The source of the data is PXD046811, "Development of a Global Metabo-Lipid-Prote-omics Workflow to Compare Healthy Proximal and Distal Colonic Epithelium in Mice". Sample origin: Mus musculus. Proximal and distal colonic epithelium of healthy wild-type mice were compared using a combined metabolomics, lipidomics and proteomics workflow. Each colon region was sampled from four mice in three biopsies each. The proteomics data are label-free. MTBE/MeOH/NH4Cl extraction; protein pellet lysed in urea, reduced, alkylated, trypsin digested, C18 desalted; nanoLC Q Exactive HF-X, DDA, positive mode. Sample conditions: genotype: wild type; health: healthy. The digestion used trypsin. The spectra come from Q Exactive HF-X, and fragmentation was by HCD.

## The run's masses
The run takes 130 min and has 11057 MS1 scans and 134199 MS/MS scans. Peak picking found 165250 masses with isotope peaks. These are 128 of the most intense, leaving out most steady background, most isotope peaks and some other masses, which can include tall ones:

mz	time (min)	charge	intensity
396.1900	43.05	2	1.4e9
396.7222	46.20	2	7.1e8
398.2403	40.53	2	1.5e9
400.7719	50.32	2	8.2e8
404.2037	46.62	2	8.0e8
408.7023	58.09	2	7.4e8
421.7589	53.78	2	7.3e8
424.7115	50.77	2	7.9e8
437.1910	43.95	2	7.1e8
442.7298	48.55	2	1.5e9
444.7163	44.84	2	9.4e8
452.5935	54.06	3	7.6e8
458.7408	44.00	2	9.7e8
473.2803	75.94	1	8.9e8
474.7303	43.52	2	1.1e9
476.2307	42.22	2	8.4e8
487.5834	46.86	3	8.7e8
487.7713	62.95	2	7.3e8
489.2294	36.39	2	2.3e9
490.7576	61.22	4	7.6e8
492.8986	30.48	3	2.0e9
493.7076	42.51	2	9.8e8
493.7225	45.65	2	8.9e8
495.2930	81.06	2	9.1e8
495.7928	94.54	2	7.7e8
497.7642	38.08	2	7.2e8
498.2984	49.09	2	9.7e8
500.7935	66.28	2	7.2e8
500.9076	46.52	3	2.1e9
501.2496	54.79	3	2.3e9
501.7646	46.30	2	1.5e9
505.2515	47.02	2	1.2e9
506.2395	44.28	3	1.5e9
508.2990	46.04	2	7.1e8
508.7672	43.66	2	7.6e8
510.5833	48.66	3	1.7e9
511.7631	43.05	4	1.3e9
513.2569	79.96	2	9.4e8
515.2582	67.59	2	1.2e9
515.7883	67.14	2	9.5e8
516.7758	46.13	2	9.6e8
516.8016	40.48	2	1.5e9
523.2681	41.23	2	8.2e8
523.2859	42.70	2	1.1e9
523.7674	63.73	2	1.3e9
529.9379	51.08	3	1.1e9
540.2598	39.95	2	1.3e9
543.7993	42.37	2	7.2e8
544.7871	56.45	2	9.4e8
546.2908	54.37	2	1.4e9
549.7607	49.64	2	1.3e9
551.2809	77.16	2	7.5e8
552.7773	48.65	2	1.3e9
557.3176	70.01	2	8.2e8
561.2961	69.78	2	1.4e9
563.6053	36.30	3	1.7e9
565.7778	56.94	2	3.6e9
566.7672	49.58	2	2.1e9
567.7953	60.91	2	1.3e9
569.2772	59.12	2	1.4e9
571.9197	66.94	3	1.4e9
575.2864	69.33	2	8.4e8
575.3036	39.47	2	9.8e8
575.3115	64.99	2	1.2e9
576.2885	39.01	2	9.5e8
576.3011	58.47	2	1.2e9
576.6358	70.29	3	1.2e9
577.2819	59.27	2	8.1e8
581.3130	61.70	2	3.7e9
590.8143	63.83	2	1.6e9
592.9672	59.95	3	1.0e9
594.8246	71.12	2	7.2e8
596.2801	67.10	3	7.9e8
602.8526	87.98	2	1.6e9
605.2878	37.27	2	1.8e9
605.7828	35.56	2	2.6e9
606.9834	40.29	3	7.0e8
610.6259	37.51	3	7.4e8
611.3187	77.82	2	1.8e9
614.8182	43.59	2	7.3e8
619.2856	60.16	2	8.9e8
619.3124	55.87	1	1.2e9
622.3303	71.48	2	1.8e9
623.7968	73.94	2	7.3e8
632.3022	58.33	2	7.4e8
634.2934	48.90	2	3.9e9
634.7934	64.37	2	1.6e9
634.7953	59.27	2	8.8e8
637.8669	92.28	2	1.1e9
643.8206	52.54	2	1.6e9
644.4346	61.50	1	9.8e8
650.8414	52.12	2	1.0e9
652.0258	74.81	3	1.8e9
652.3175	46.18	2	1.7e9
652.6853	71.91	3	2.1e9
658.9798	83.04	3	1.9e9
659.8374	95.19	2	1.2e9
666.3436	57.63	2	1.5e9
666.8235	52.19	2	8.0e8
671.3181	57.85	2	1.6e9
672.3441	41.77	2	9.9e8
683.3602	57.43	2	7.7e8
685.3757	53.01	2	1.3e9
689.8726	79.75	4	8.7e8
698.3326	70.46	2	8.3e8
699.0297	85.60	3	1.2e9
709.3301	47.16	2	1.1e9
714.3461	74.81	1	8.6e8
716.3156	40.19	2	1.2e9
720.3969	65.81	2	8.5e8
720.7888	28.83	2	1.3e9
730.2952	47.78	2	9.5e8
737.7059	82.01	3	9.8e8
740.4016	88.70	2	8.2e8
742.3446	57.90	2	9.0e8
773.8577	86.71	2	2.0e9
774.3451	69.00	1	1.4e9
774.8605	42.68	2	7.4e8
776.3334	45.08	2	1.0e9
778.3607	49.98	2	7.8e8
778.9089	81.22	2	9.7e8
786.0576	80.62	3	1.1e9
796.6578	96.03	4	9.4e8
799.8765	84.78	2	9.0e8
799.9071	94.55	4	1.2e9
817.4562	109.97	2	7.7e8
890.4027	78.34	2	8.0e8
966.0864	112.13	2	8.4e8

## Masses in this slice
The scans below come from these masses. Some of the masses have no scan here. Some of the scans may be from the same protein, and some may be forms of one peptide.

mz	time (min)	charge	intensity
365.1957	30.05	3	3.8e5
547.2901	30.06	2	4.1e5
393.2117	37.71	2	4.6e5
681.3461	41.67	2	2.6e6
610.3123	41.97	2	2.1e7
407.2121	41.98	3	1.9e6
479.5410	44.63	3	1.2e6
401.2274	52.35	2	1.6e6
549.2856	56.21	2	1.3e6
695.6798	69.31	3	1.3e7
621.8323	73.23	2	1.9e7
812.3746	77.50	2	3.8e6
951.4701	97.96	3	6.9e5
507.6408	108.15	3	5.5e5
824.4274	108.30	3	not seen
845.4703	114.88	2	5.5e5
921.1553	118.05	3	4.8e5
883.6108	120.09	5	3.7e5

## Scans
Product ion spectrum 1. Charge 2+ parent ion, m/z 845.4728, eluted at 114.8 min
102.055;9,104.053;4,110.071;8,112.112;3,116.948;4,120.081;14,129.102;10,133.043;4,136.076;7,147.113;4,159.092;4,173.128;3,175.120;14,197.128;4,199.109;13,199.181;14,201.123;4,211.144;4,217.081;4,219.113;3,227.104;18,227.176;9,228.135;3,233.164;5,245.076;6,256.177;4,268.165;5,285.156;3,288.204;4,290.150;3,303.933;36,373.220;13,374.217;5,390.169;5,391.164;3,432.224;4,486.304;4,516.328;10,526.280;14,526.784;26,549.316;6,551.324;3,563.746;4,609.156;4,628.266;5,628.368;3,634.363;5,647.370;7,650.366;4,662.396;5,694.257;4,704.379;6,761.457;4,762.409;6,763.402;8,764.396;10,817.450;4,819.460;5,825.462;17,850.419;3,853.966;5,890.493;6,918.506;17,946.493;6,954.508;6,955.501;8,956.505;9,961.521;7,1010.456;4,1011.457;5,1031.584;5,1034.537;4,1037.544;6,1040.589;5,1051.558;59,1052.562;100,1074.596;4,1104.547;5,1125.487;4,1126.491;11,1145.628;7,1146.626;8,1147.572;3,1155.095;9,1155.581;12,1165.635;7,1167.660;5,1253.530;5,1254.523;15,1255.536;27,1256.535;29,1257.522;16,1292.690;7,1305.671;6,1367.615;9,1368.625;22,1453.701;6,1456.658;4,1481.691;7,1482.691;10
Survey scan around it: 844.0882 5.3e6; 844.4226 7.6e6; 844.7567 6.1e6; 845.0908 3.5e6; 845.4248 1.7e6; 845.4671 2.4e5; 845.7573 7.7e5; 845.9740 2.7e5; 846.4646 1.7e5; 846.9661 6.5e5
Candidate: LGVGAFNLTLSMLPTR [probable, 90%]
Peak annotations: immonium M at 104.053, immonium F at 120.081, y1 at 175.120, y3 at 373.220, y4 at 486.304, y6 at 704.379, y7 at 817.450, y8 at 918.506, y9 at 1031.584, y10 at 1145.628, y10 13C at 1146.626, y11 at 1292.690
Further peaks fit a co-eluting peptide: RVFIMDSC(+57.02)DELIPEYLNFIR, 3+, precursor 844.09. Ions: b2 at 256.177, y2 at 288.204, b4 at 516.328, y4 at 549.316, b5 at 647.370, y5 at 662.396, y6 at 825.462, y7 at 954.508, y8 at 1051.558, b10 at 1253.530

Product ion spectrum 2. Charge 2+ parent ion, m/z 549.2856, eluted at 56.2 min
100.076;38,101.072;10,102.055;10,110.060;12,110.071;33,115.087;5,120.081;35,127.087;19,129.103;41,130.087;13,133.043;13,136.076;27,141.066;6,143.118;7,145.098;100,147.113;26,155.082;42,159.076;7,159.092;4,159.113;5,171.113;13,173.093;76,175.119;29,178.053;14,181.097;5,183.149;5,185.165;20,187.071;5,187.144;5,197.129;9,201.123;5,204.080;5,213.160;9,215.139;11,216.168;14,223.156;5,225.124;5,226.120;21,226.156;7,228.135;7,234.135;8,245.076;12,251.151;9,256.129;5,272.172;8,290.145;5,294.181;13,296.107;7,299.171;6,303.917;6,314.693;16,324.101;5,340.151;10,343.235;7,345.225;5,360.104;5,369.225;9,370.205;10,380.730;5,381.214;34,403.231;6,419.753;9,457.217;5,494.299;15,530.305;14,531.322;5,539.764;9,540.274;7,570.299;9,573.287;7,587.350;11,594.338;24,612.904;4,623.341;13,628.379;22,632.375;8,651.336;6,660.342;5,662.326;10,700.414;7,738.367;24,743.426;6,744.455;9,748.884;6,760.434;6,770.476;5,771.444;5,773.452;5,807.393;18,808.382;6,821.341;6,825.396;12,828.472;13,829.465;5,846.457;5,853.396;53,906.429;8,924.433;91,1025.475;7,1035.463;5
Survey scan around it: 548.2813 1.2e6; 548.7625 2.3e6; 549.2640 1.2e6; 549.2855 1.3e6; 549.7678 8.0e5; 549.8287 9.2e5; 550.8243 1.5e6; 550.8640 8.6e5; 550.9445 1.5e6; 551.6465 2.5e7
Candidate: no reliable match
Some peaks fit a peptide that may have been co-isolated: ATADDELSFK, 2+, precursor 548.76. Ions: y1 at 147.113, b2 at 173.093, y2 at 294.181, y3 at 381.214, y4 at 494.299, y5 at 623.341, y6 at 738.367, y7 at 853.396, y8 at 924.433, y9 at 1025.475

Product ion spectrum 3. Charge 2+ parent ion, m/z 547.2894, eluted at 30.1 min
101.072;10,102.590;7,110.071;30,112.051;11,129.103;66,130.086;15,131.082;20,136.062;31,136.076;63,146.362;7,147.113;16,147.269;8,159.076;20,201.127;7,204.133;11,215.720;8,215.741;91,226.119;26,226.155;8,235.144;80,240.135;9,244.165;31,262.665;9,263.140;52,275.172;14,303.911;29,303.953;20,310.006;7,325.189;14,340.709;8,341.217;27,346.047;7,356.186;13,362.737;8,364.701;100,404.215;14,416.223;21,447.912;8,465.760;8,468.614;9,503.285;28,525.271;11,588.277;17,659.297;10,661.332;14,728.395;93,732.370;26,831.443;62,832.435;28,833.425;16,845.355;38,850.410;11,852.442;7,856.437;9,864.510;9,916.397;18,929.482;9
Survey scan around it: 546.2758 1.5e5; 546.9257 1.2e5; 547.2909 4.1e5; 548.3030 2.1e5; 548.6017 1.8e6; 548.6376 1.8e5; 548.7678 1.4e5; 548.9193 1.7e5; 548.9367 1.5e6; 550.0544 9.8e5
Candidate: YVVAC(+57.02)KEPK [secure, 99%]
Peak annotations: y1-H2O at 129.103, y1-NH3 at 130.086, immonium Y at 136.076, y1 at 147.113, y2-H2O at 226.155, a2 at 235.144, y2 at 244.165, b2 at 263.140, y3-NH3 at 356.186, y7(2+) at 416.223, y8(2+) at 465.760, y5 at 661.332, y6 at 732.370, y7 at 831.443, b7 at 850.410

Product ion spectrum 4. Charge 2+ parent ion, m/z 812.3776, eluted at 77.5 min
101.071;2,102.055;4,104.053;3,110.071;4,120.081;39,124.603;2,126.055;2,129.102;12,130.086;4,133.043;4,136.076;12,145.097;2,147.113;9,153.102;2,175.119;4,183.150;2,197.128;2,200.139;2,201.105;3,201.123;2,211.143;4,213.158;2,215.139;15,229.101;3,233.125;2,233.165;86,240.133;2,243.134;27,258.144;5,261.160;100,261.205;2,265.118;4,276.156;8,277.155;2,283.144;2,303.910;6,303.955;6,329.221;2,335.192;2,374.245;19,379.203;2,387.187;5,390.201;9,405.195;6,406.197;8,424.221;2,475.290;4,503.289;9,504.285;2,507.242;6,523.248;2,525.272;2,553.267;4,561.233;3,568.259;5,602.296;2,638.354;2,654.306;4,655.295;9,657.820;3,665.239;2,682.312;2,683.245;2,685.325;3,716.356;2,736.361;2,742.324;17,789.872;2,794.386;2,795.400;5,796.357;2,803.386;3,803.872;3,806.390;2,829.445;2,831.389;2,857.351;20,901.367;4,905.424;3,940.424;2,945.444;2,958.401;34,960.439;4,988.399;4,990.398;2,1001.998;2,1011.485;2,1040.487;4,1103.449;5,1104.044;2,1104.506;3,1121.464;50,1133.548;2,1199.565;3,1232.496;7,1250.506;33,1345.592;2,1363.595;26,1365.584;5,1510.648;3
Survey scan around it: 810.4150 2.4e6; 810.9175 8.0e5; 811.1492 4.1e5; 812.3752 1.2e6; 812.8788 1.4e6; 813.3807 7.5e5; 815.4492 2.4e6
Candidate: LFLEYTDSSYEEK [secure, 99%]
Peak annotations: immonium E at 102.055, immonium F at 120.081, y1-H2O at 129.102, y1-NH3 at 130.086, immonium Y at 136.076, y1 at 147.113, internal LE-CO at 215.139, a2 at 233.165, internal LE at 243.134, y2-H2O at 258.144, b2 at 261.160, internal YT at 265.118, y2 at 276.156, b3 at 374.245, y3-H2O at 387.187, internal FLE at 390.201, y3 at 405.195, internal LEY at 406.197, a4 at 475.290, b4 at 503.289, internal LEYT at 507.242, internal FLEY at 553.267, y9(2+) at 561.233, y4 at 568.259, y5 at 655.295, y6 at 742.324, precursor-NH3(2+) at 803.872, y7 at 857.351, y8 at 958.401, y9-H2O at 1103.449, y9 at 1121.464, y10-H2O at 1232.496, y10 at 1250.506, y11-H2O at 1345.592, y11 at 1363.595, y12 at 1510.648

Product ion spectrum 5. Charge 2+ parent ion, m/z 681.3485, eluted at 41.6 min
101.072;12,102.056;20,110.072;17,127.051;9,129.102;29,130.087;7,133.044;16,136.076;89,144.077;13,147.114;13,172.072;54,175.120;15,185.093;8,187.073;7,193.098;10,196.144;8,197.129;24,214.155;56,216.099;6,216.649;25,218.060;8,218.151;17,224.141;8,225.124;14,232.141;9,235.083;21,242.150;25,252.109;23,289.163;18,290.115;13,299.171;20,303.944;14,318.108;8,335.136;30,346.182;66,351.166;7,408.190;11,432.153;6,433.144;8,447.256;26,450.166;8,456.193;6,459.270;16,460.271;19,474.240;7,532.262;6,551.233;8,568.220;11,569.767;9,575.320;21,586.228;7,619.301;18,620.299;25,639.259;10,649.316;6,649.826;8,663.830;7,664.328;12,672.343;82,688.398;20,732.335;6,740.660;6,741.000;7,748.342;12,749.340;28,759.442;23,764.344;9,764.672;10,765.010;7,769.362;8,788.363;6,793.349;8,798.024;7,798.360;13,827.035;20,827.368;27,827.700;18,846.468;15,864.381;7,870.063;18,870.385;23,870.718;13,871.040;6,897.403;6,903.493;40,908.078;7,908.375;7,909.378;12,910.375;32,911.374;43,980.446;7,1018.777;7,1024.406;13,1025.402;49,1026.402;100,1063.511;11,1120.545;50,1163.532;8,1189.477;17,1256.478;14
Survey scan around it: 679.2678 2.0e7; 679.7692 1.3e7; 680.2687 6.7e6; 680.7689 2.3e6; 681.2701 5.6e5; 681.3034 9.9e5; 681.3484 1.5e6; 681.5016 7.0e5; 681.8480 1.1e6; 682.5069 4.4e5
Candidate: QLGC(+57.02)GSALQTQAK [secure, 99%]
Peak annotations: a1 at 101.072, y1-H2O at 129.102, y1-NH3 at 130.087, immonium C(cam) at 133.044, y1 at 147.114, a2 at 214.155, internal GSA at 216.099, y2 at 218.151, b2-H2O at 224.141, b2-NH3 at 225.124, b2 at 242.150, b3 at 299.171, y4 at 447.256, y10(2+) at 532.262, y5 at 575.320, b6-NH3 at 586.228, precursor-H2O(2+) at 672.343, y6 at 688.398, y7 at 759.442, b8-H2O at 769.362, y8 at 846.468, y9 at 903.493, y10 at 1063.511, y11 at 1120.545

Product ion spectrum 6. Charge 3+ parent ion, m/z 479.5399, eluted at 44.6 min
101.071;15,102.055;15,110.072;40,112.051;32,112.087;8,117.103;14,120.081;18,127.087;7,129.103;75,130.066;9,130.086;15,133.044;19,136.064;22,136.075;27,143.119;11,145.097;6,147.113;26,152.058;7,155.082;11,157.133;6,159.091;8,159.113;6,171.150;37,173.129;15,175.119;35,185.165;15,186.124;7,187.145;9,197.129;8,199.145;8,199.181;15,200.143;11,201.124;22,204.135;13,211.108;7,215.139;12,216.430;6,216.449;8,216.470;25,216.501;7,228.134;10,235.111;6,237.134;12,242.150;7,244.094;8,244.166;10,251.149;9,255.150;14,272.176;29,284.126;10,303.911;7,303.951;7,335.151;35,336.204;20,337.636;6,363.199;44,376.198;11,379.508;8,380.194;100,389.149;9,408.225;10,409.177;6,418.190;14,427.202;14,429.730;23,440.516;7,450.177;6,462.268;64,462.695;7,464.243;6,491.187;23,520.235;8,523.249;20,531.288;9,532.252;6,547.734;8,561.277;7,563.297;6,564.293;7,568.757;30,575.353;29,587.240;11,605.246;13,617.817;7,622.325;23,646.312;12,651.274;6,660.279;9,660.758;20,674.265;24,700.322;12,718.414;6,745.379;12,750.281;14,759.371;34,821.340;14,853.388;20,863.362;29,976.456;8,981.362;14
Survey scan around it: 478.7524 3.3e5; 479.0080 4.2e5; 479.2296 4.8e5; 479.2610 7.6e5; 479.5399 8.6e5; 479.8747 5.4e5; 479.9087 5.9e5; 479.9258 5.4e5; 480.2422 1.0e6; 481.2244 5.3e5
Candidate: VQDIC(+57.02)FSHDC(+57.02)R [secure, 99%]
Peak annotations: immonium Q at 101.071, immonium H at 110.072, immonium R-NH3 at 112.087, immonium F at 120.081, immonium C(cam) at 133.044, y1 at 175.119, b2-NH3 at 211.108, b2 at 228.134, y2 at 335.151, y5(2+) at 337.636, y3 at 450.177, y7(2+) at 491.187, y8(2+) at 547.734, y4 at 587.240, y9(2+) at 605.246, y10-H2O(2+) at 660.279, y10-NH3(2+) at 660.758, y5 at 674.265, y6 at 821.340, y7 at 981.362

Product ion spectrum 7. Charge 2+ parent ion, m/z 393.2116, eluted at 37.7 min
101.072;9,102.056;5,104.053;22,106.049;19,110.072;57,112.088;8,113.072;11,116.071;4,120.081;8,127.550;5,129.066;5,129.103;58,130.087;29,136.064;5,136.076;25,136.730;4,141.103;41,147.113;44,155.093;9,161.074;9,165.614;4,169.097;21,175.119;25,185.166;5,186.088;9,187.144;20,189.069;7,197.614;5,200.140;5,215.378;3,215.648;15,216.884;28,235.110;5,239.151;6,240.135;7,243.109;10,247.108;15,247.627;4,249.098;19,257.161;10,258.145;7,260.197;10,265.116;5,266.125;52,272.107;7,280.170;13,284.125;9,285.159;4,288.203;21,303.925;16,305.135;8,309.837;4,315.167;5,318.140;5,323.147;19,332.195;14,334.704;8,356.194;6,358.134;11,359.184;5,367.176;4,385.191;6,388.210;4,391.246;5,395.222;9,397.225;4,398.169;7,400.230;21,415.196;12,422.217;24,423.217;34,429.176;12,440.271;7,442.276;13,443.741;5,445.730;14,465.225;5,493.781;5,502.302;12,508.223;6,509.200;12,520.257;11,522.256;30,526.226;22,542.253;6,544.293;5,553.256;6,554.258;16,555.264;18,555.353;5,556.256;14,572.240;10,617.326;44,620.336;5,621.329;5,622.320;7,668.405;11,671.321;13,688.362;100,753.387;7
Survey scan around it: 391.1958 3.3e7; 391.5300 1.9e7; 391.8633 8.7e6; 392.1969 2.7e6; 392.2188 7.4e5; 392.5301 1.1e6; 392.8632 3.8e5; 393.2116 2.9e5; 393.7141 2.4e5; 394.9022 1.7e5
Candidate: PADNQIK [secure, 99%]
Peak annotations: immonium Q at 101.072, y1-H2O at 129.103, y1-NH3 at 130.087, a2 at 141.103, y1 at 147.113, b2 at 169.097, y2 at 260.197, b3 at 284.125, internal NQI at 356.194, internal DNQ at 358.134, b4 at 398.169, internal ADNQ at 429.176, y4 at 502.302, b5-NH3 at 509.200, b5 at 526.226, y5 at 617.326, y6 at 688.362

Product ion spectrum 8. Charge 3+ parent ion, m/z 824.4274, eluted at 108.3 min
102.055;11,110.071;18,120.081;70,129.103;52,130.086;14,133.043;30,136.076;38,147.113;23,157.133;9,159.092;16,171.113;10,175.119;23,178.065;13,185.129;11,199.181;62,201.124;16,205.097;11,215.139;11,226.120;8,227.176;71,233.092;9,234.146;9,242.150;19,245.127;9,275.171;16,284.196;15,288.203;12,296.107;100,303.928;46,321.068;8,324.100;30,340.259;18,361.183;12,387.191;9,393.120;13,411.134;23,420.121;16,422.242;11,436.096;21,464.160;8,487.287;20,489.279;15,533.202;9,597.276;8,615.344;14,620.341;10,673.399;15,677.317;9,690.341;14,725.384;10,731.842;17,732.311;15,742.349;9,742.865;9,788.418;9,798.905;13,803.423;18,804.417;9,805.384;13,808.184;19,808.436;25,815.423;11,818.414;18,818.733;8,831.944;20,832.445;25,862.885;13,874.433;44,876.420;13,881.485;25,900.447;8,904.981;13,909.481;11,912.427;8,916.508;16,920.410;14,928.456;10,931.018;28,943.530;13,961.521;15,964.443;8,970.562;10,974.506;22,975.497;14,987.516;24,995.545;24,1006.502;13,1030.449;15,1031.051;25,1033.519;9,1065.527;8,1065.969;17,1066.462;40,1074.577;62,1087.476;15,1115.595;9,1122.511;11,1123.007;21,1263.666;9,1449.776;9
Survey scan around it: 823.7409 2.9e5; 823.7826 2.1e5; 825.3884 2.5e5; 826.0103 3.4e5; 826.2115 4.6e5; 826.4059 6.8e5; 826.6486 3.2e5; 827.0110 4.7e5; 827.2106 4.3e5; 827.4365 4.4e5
Candidate: C(+57.02)YSAEVVTLWYRPPDVLFGAK [probable, 90%]
Peak annotations: immonium E at 102.055, immonium F at 120.081, y1-H2O at 129.103, y1-NH3 at 130.086, a1 at 133.043, immonium Y at 136.076, y1 at 147.113, immonium W at 159.092, y2-NH3 at 201.124, y3 at 275.171, a2 at 296.107, b2 at 324.100, b3-H2O at 393.120, b3 at 411.134, y4 at 422.242, b4-H2O at 464.160, precursor-H2O(3+) at 818.414, precursor-NH3(3+) at 818.733, y14(2+) at 831.944, y14(2+) 13C at 832.445, y15(2+) at 881.485, y16(2+) at 931.018, y9 at 943.530, y17(2+) at 995.545, y18(2+) at 1031.051, y19(2+) at 1074.577

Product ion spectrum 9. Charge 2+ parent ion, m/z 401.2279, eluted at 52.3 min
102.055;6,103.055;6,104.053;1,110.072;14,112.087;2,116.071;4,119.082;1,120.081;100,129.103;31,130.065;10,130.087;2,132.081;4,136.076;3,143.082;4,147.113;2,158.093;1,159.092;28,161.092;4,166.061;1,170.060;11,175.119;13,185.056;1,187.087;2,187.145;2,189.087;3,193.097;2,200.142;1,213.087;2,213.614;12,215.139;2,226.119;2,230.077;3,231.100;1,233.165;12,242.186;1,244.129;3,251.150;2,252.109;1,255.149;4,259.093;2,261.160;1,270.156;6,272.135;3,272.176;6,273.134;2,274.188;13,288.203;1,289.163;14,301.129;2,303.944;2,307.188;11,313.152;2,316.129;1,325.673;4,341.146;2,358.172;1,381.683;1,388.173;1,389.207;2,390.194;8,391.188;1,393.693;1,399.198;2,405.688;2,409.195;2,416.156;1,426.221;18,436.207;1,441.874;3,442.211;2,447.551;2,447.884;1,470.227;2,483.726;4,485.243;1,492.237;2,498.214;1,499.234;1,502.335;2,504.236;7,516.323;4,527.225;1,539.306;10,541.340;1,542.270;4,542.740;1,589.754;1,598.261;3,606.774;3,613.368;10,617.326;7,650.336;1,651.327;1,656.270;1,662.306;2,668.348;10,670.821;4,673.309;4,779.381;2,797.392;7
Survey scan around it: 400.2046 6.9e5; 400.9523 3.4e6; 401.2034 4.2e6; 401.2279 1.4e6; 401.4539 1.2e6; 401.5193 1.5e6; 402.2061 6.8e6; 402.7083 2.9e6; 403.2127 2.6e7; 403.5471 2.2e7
Candidate: STPDLLR [uncertain, 60%]
Peak annotations: immonium R-NH3 at 112.087, y1-NH3 at 158.093, a2 at 161.092, y1 at 175.119, b2 at 189.087, y2 at 288.203, y5(2+) at 307.188, y5 at 613.368

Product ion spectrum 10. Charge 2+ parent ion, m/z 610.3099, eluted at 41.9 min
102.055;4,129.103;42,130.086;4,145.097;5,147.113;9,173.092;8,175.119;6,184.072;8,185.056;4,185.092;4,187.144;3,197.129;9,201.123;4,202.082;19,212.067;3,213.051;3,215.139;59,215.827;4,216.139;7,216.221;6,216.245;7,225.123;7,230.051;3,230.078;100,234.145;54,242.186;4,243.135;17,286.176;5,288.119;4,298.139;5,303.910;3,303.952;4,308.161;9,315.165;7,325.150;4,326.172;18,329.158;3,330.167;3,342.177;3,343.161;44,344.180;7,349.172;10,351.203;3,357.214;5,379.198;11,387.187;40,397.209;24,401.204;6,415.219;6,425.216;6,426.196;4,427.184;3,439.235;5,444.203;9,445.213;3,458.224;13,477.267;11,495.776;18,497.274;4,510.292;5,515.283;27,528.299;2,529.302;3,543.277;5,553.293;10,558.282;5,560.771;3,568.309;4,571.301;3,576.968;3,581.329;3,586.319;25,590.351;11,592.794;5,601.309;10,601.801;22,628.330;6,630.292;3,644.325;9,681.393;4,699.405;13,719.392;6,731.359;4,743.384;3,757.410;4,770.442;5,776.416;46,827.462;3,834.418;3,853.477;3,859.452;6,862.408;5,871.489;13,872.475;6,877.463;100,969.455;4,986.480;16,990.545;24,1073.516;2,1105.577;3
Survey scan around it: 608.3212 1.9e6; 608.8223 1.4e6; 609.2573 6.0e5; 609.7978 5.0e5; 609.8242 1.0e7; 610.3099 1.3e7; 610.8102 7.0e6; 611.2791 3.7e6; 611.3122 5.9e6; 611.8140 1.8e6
Candidate: NDITGELKDSK [secure, 99%]
Peak annotations: immonium E at 102.055, y1-H2O at 129.103, y1-NH3 at 130.086, y1 at 147.113, internal IT-CO at 187.144, internal IT-H2O at 197.129, a2 at 202.082, b2-H2O at 212.067, b2-NH3 at 213.051, internal IT at 215.139, internal EL-H2O at 225.123, b2 at 230.078, y2 at 234.145, internal LK at 242.186, internal EL at 243.135, internal TGE at 288.119, a3 at 315.165, b3-H2O at 325.150, internal DIT at 330.167, b3 at 343.161, y3 at 349.172, internal LKD at 357.214, internal DITG at 387.187, internal ITGE at 401.204, b4-H2O at 426.196, b4-NH3 at 427.184, y8(2+) at 439.235, y4 at 477.267, y9(2+) at 495.776, y10(2+) at 553.293, y5 at 590.351, precursor-H2O(2+) at 601.309, precursor-NH3(2+) at 601.801, y6 at 719.392, y7 at 776.416, y8-H2O at 859.452, y8 at 877.463, b9-NH3 at 969.455, b9 at 986.480, y9 at 990.545, b10 at 1073.516, y10 at 1105.577

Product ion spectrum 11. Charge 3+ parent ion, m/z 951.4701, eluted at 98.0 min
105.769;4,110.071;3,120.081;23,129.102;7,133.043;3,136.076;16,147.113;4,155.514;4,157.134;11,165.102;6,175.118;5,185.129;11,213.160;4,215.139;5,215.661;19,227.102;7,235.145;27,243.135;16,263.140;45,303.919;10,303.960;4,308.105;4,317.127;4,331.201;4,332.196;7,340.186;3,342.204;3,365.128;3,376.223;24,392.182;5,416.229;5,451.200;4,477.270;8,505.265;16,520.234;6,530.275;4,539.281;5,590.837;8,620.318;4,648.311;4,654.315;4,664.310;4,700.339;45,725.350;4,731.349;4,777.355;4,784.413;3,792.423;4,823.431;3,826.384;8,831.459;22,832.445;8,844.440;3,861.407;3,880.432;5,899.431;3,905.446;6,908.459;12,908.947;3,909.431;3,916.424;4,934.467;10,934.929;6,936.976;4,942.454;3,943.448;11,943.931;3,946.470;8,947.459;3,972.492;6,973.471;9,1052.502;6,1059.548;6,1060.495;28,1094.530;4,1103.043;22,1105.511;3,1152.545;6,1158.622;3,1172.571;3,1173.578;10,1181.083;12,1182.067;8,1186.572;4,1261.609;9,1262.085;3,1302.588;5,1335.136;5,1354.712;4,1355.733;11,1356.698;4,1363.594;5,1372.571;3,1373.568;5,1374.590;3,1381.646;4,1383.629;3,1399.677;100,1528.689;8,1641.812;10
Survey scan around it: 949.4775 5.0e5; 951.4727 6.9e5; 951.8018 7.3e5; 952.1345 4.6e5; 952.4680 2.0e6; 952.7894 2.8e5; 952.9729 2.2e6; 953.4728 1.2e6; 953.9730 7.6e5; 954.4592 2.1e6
Candidate: ALFC(+57.02)GVTC(+57.02)ALDSDGNLVLDPTTKQEK [secure, 98%]
Peak annotations: immonium F at 120.081, y1-H2O at 129.102, immonium C(cam) at 133.043, y1 at 147.113, a2 at 157.134, b2 at 185.129, b3 at 332.196, y7(2+) at 416.229, y9(2+) at 530.275, a6 at 620.318, b6 at 648.311, b7-H2O at 731.349, y7 at 831.459, y16(2+) at 880.432, y17(2+) at 936.976, y8 at 946.470, y18(2+) at 972.492, y19(2+) at 1052.502, y9 at 1059.548, y20-NH3(2+) at 1094.530, y20(2+) at 1103.043, y21(2+) at 1152.545, y10 at 1158.622, y22-NH3(2+) at 1172.571, y22(2+) at 1181.083

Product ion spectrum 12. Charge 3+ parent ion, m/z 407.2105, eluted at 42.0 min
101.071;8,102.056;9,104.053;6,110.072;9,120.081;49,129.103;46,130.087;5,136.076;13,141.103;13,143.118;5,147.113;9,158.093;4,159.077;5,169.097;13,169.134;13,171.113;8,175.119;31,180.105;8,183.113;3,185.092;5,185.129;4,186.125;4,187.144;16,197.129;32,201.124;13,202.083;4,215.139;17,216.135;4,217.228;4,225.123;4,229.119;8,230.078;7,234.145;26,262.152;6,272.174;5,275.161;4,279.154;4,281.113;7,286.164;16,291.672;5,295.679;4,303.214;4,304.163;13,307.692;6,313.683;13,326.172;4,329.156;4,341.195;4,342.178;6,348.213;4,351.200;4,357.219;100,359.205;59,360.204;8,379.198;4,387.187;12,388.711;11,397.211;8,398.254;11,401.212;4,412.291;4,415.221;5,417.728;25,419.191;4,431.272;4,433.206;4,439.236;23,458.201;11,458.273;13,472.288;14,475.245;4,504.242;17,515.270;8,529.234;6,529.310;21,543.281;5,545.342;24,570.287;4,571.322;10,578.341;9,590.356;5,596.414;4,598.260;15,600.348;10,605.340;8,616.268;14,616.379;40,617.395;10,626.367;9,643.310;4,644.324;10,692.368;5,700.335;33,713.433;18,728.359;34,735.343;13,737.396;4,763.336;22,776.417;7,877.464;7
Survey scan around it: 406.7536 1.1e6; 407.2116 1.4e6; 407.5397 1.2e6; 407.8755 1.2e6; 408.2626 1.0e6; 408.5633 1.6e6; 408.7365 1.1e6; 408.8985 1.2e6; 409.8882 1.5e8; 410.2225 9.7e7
The same neutral mass as scan 10, at another charge and at about the same time. The peaks in common include that scan's b2, y1, y2, y5, y7, y8 and y8(2+).
Candidate: NDITGELKDSK [probable, 90%]
Peak annotations: immonium E at 102.056, y1-H2O at 129.103, y1-NH3 at 130.087, y1 at 147.113, a2 at 202.083, y2-H2O at 216.135, b2 at 230.078, y2 at 234.145, y5(2+) at 295.679, y6(2+) at 360.204, y7(2+) at 388.711, precursor-H2O(3+) at 401.212, y8(2+) at 439.236, y5 at 590.356, y7 at 776.417, y8 at 877.464

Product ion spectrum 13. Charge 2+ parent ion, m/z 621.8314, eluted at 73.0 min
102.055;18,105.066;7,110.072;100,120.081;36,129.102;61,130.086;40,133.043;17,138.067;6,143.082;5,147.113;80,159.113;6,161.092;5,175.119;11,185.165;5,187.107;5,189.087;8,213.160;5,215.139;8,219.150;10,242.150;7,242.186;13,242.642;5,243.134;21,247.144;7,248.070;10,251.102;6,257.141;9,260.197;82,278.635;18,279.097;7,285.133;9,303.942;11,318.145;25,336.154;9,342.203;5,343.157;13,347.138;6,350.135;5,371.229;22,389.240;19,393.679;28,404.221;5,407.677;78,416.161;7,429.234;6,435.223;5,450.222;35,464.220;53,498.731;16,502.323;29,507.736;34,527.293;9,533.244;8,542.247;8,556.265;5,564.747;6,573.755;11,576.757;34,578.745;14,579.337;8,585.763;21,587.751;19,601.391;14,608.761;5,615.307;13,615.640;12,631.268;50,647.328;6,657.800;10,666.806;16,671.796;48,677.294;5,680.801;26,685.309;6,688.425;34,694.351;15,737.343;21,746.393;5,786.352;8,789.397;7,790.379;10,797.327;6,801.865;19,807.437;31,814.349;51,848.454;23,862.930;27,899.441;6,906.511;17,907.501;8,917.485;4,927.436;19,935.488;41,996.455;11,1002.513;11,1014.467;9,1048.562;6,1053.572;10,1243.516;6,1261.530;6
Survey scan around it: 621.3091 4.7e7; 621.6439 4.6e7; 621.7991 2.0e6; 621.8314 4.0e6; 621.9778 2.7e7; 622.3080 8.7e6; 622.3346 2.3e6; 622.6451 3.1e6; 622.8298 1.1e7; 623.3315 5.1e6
Candidate: ELDPSQALEIK [probable, 90%]
Peak annotations: a1 at 102.055, y1-H2O at 129.102, y1-NH3 at 130.086, y1 at 147.113, a2 at 215.139, y2-H2O at 242.186, b2 at 243.134, y2 at 260.197, y3-H2O at 371.229, y3 at 389.240, y4 at 502.323, b5 at 542.247
Further peaks fit a co-eluting peptide: STFVLDEFKR, 2+, precursor 621.33. Ions: y1 at 175.119, b2 at 189.087, b3 at 336.154, b4 at 435.223, y5 at 694.351, y6 at 807.437, y7 at 906.511, y8 at 1053.572

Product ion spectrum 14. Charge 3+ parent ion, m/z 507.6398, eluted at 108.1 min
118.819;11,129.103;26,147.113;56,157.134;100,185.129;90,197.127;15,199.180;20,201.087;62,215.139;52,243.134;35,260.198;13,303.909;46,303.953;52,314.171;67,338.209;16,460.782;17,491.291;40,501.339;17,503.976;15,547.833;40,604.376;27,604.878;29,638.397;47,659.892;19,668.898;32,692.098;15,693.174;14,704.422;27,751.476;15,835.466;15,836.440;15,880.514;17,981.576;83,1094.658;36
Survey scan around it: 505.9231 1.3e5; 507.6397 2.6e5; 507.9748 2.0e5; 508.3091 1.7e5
Candidate: IAELLTELHQLIK [secure, 99%]
Peak annotations: y1-H2O at 129.103, y1 at 147.113, a2 at 157.134, b2 at 185.129, internal LT-H2O at 197.127, internal AE at 201.087, internal LT at 215.139, internal EL at 243.134, y2 at 260.198, b3 at 314.171, y8(2+) at 491.291, y4 at 501.339, y9(2+) at 547.833, y10(2+) at 604.376, y10(2+) 13C at 604.878, y5 at 638.397, y11-H2O(2+) at 659.892, y11(2+) at 668.898, y12(2+) at 704.422, y6 at 751.476, y8 at 981.576, y9 at 1094.658

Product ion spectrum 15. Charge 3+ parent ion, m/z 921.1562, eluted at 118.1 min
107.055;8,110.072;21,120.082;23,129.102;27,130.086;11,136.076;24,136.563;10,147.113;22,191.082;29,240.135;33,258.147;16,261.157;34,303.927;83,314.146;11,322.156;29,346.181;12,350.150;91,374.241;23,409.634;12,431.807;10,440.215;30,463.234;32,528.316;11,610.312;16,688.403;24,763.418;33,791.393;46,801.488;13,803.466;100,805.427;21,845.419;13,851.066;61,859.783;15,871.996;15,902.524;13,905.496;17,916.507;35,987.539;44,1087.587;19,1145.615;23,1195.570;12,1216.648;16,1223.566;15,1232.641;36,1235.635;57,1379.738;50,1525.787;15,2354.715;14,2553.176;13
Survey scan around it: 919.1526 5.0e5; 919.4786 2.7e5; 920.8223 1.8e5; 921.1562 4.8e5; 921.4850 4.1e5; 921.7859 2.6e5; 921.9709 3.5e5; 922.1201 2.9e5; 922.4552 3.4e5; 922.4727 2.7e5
Candidate: no reliable match

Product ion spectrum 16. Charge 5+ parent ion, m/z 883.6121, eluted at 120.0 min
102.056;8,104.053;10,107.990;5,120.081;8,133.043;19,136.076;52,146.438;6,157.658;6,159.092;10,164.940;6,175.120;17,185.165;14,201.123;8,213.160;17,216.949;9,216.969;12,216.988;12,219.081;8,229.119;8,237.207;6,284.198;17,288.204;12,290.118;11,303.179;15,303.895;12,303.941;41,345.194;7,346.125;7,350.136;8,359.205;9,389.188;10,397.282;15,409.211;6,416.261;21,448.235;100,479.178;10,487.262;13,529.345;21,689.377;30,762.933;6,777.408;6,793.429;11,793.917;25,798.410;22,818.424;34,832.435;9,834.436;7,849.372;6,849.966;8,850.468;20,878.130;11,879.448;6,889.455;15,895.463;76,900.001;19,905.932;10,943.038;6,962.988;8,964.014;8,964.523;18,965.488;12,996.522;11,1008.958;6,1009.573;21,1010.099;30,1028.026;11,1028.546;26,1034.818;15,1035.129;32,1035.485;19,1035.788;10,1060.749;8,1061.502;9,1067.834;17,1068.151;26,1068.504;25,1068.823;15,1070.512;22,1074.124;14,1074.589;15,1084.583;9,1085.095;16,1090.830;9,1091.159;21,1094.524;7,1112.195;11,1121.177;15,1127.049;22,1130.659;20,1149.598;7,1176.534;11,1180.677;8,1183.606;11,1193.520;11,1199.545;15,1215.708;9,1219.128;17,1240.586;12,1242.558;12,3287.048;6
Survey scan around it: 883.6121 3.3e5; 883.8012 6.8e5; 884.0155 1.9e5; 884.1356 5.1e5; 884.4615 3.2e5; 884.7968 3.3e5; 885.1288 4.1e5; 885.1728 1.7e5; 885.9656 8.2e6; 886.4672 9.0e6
Candidate: SSMTDSFSNLVHRPTIDQFTEEEIHAEVC(+57.02)YAEC(+57.02)LLQR isolated at M+1 [favoured, 80%]
Peak annotations: immonium E at 102.056, immonium M at 104.053, immonium F at 120.081, immonium C(cam) at 133.043, immonium Y at 136.076, y1 at 175.120, y2 at 303.179, y5(2+) at 345.194, y3 at 416.261, y4 at 529.345, y5 at 689.377, y6 at 818.424, y7 at 889.455, b27(3+) at 1034.818, y8-NH3 at 1035.485, b28(3+) at 1067.834, b29(3+) at 1121.177

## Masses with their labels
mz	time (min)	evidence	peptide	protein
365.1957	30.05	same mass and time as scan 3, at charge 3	YVVAC(+57.02)KEPK	Sgf29
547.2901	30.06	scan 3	YVVAC(+57.02)KEPK	Sgf29
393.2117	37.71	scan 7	PADNQIK	Nqo1
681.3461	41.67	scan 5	QLGC(+57.02)GSALQTQAK	Cd163
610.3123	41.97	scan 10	NDITGELKDSK	Nqo1
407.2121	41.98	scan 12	NDITGELKDSK	Nqo1
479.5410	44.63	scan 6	VQDIC(+57.02)FSHDC(+57.02)R	Bcas3
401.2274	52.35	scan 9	STPDLLR (uncertain)	-
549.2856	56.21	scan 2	unknown	-
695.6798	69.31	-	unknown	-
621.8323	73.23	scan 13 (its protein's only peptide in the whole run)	ELDPSQALEIK	Pdzrn3 (rests on one peptide)
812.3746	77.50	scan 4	LFLEYTDSSYEEK	Gstm7
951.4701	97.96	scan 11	ALFC(+57.02)GVTC(+57.02)ALDSDGNLVLDPTTKQEK	Exosc5
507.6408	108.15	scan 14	IAELLTELHQLIK	Sgf29
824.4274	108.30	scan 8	C(+57.02)YSAEVVTLWYRPPDVLFGAK	Cdk5
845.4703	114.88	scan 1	LGVGAFNLTLSMLPTR	Ttc39a
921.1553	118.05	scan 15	unknown	-
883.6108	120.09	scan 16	SSMTDSFSNLVHRPTIDQFTEEEIHAEVC(+57.02)YAEC(+57.02)LLQR isolated at M+1 (uncertain)	Ttc39a, if the peptide is right

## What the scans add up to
- Scans 3 and 14: 2 peptides of SAGA-associated factor 29 (Sgf29, Q9DA08). These scans cover residues 10-22 and 283-291 of its 293 residues.
- Scans 7, 10 and 12: 2 peptides of NAD(P)H dehydrogenase [quinone] 1 (Nqo1, Q64669). These scans cover residues 54-64 and 265-271 of its 274 residues.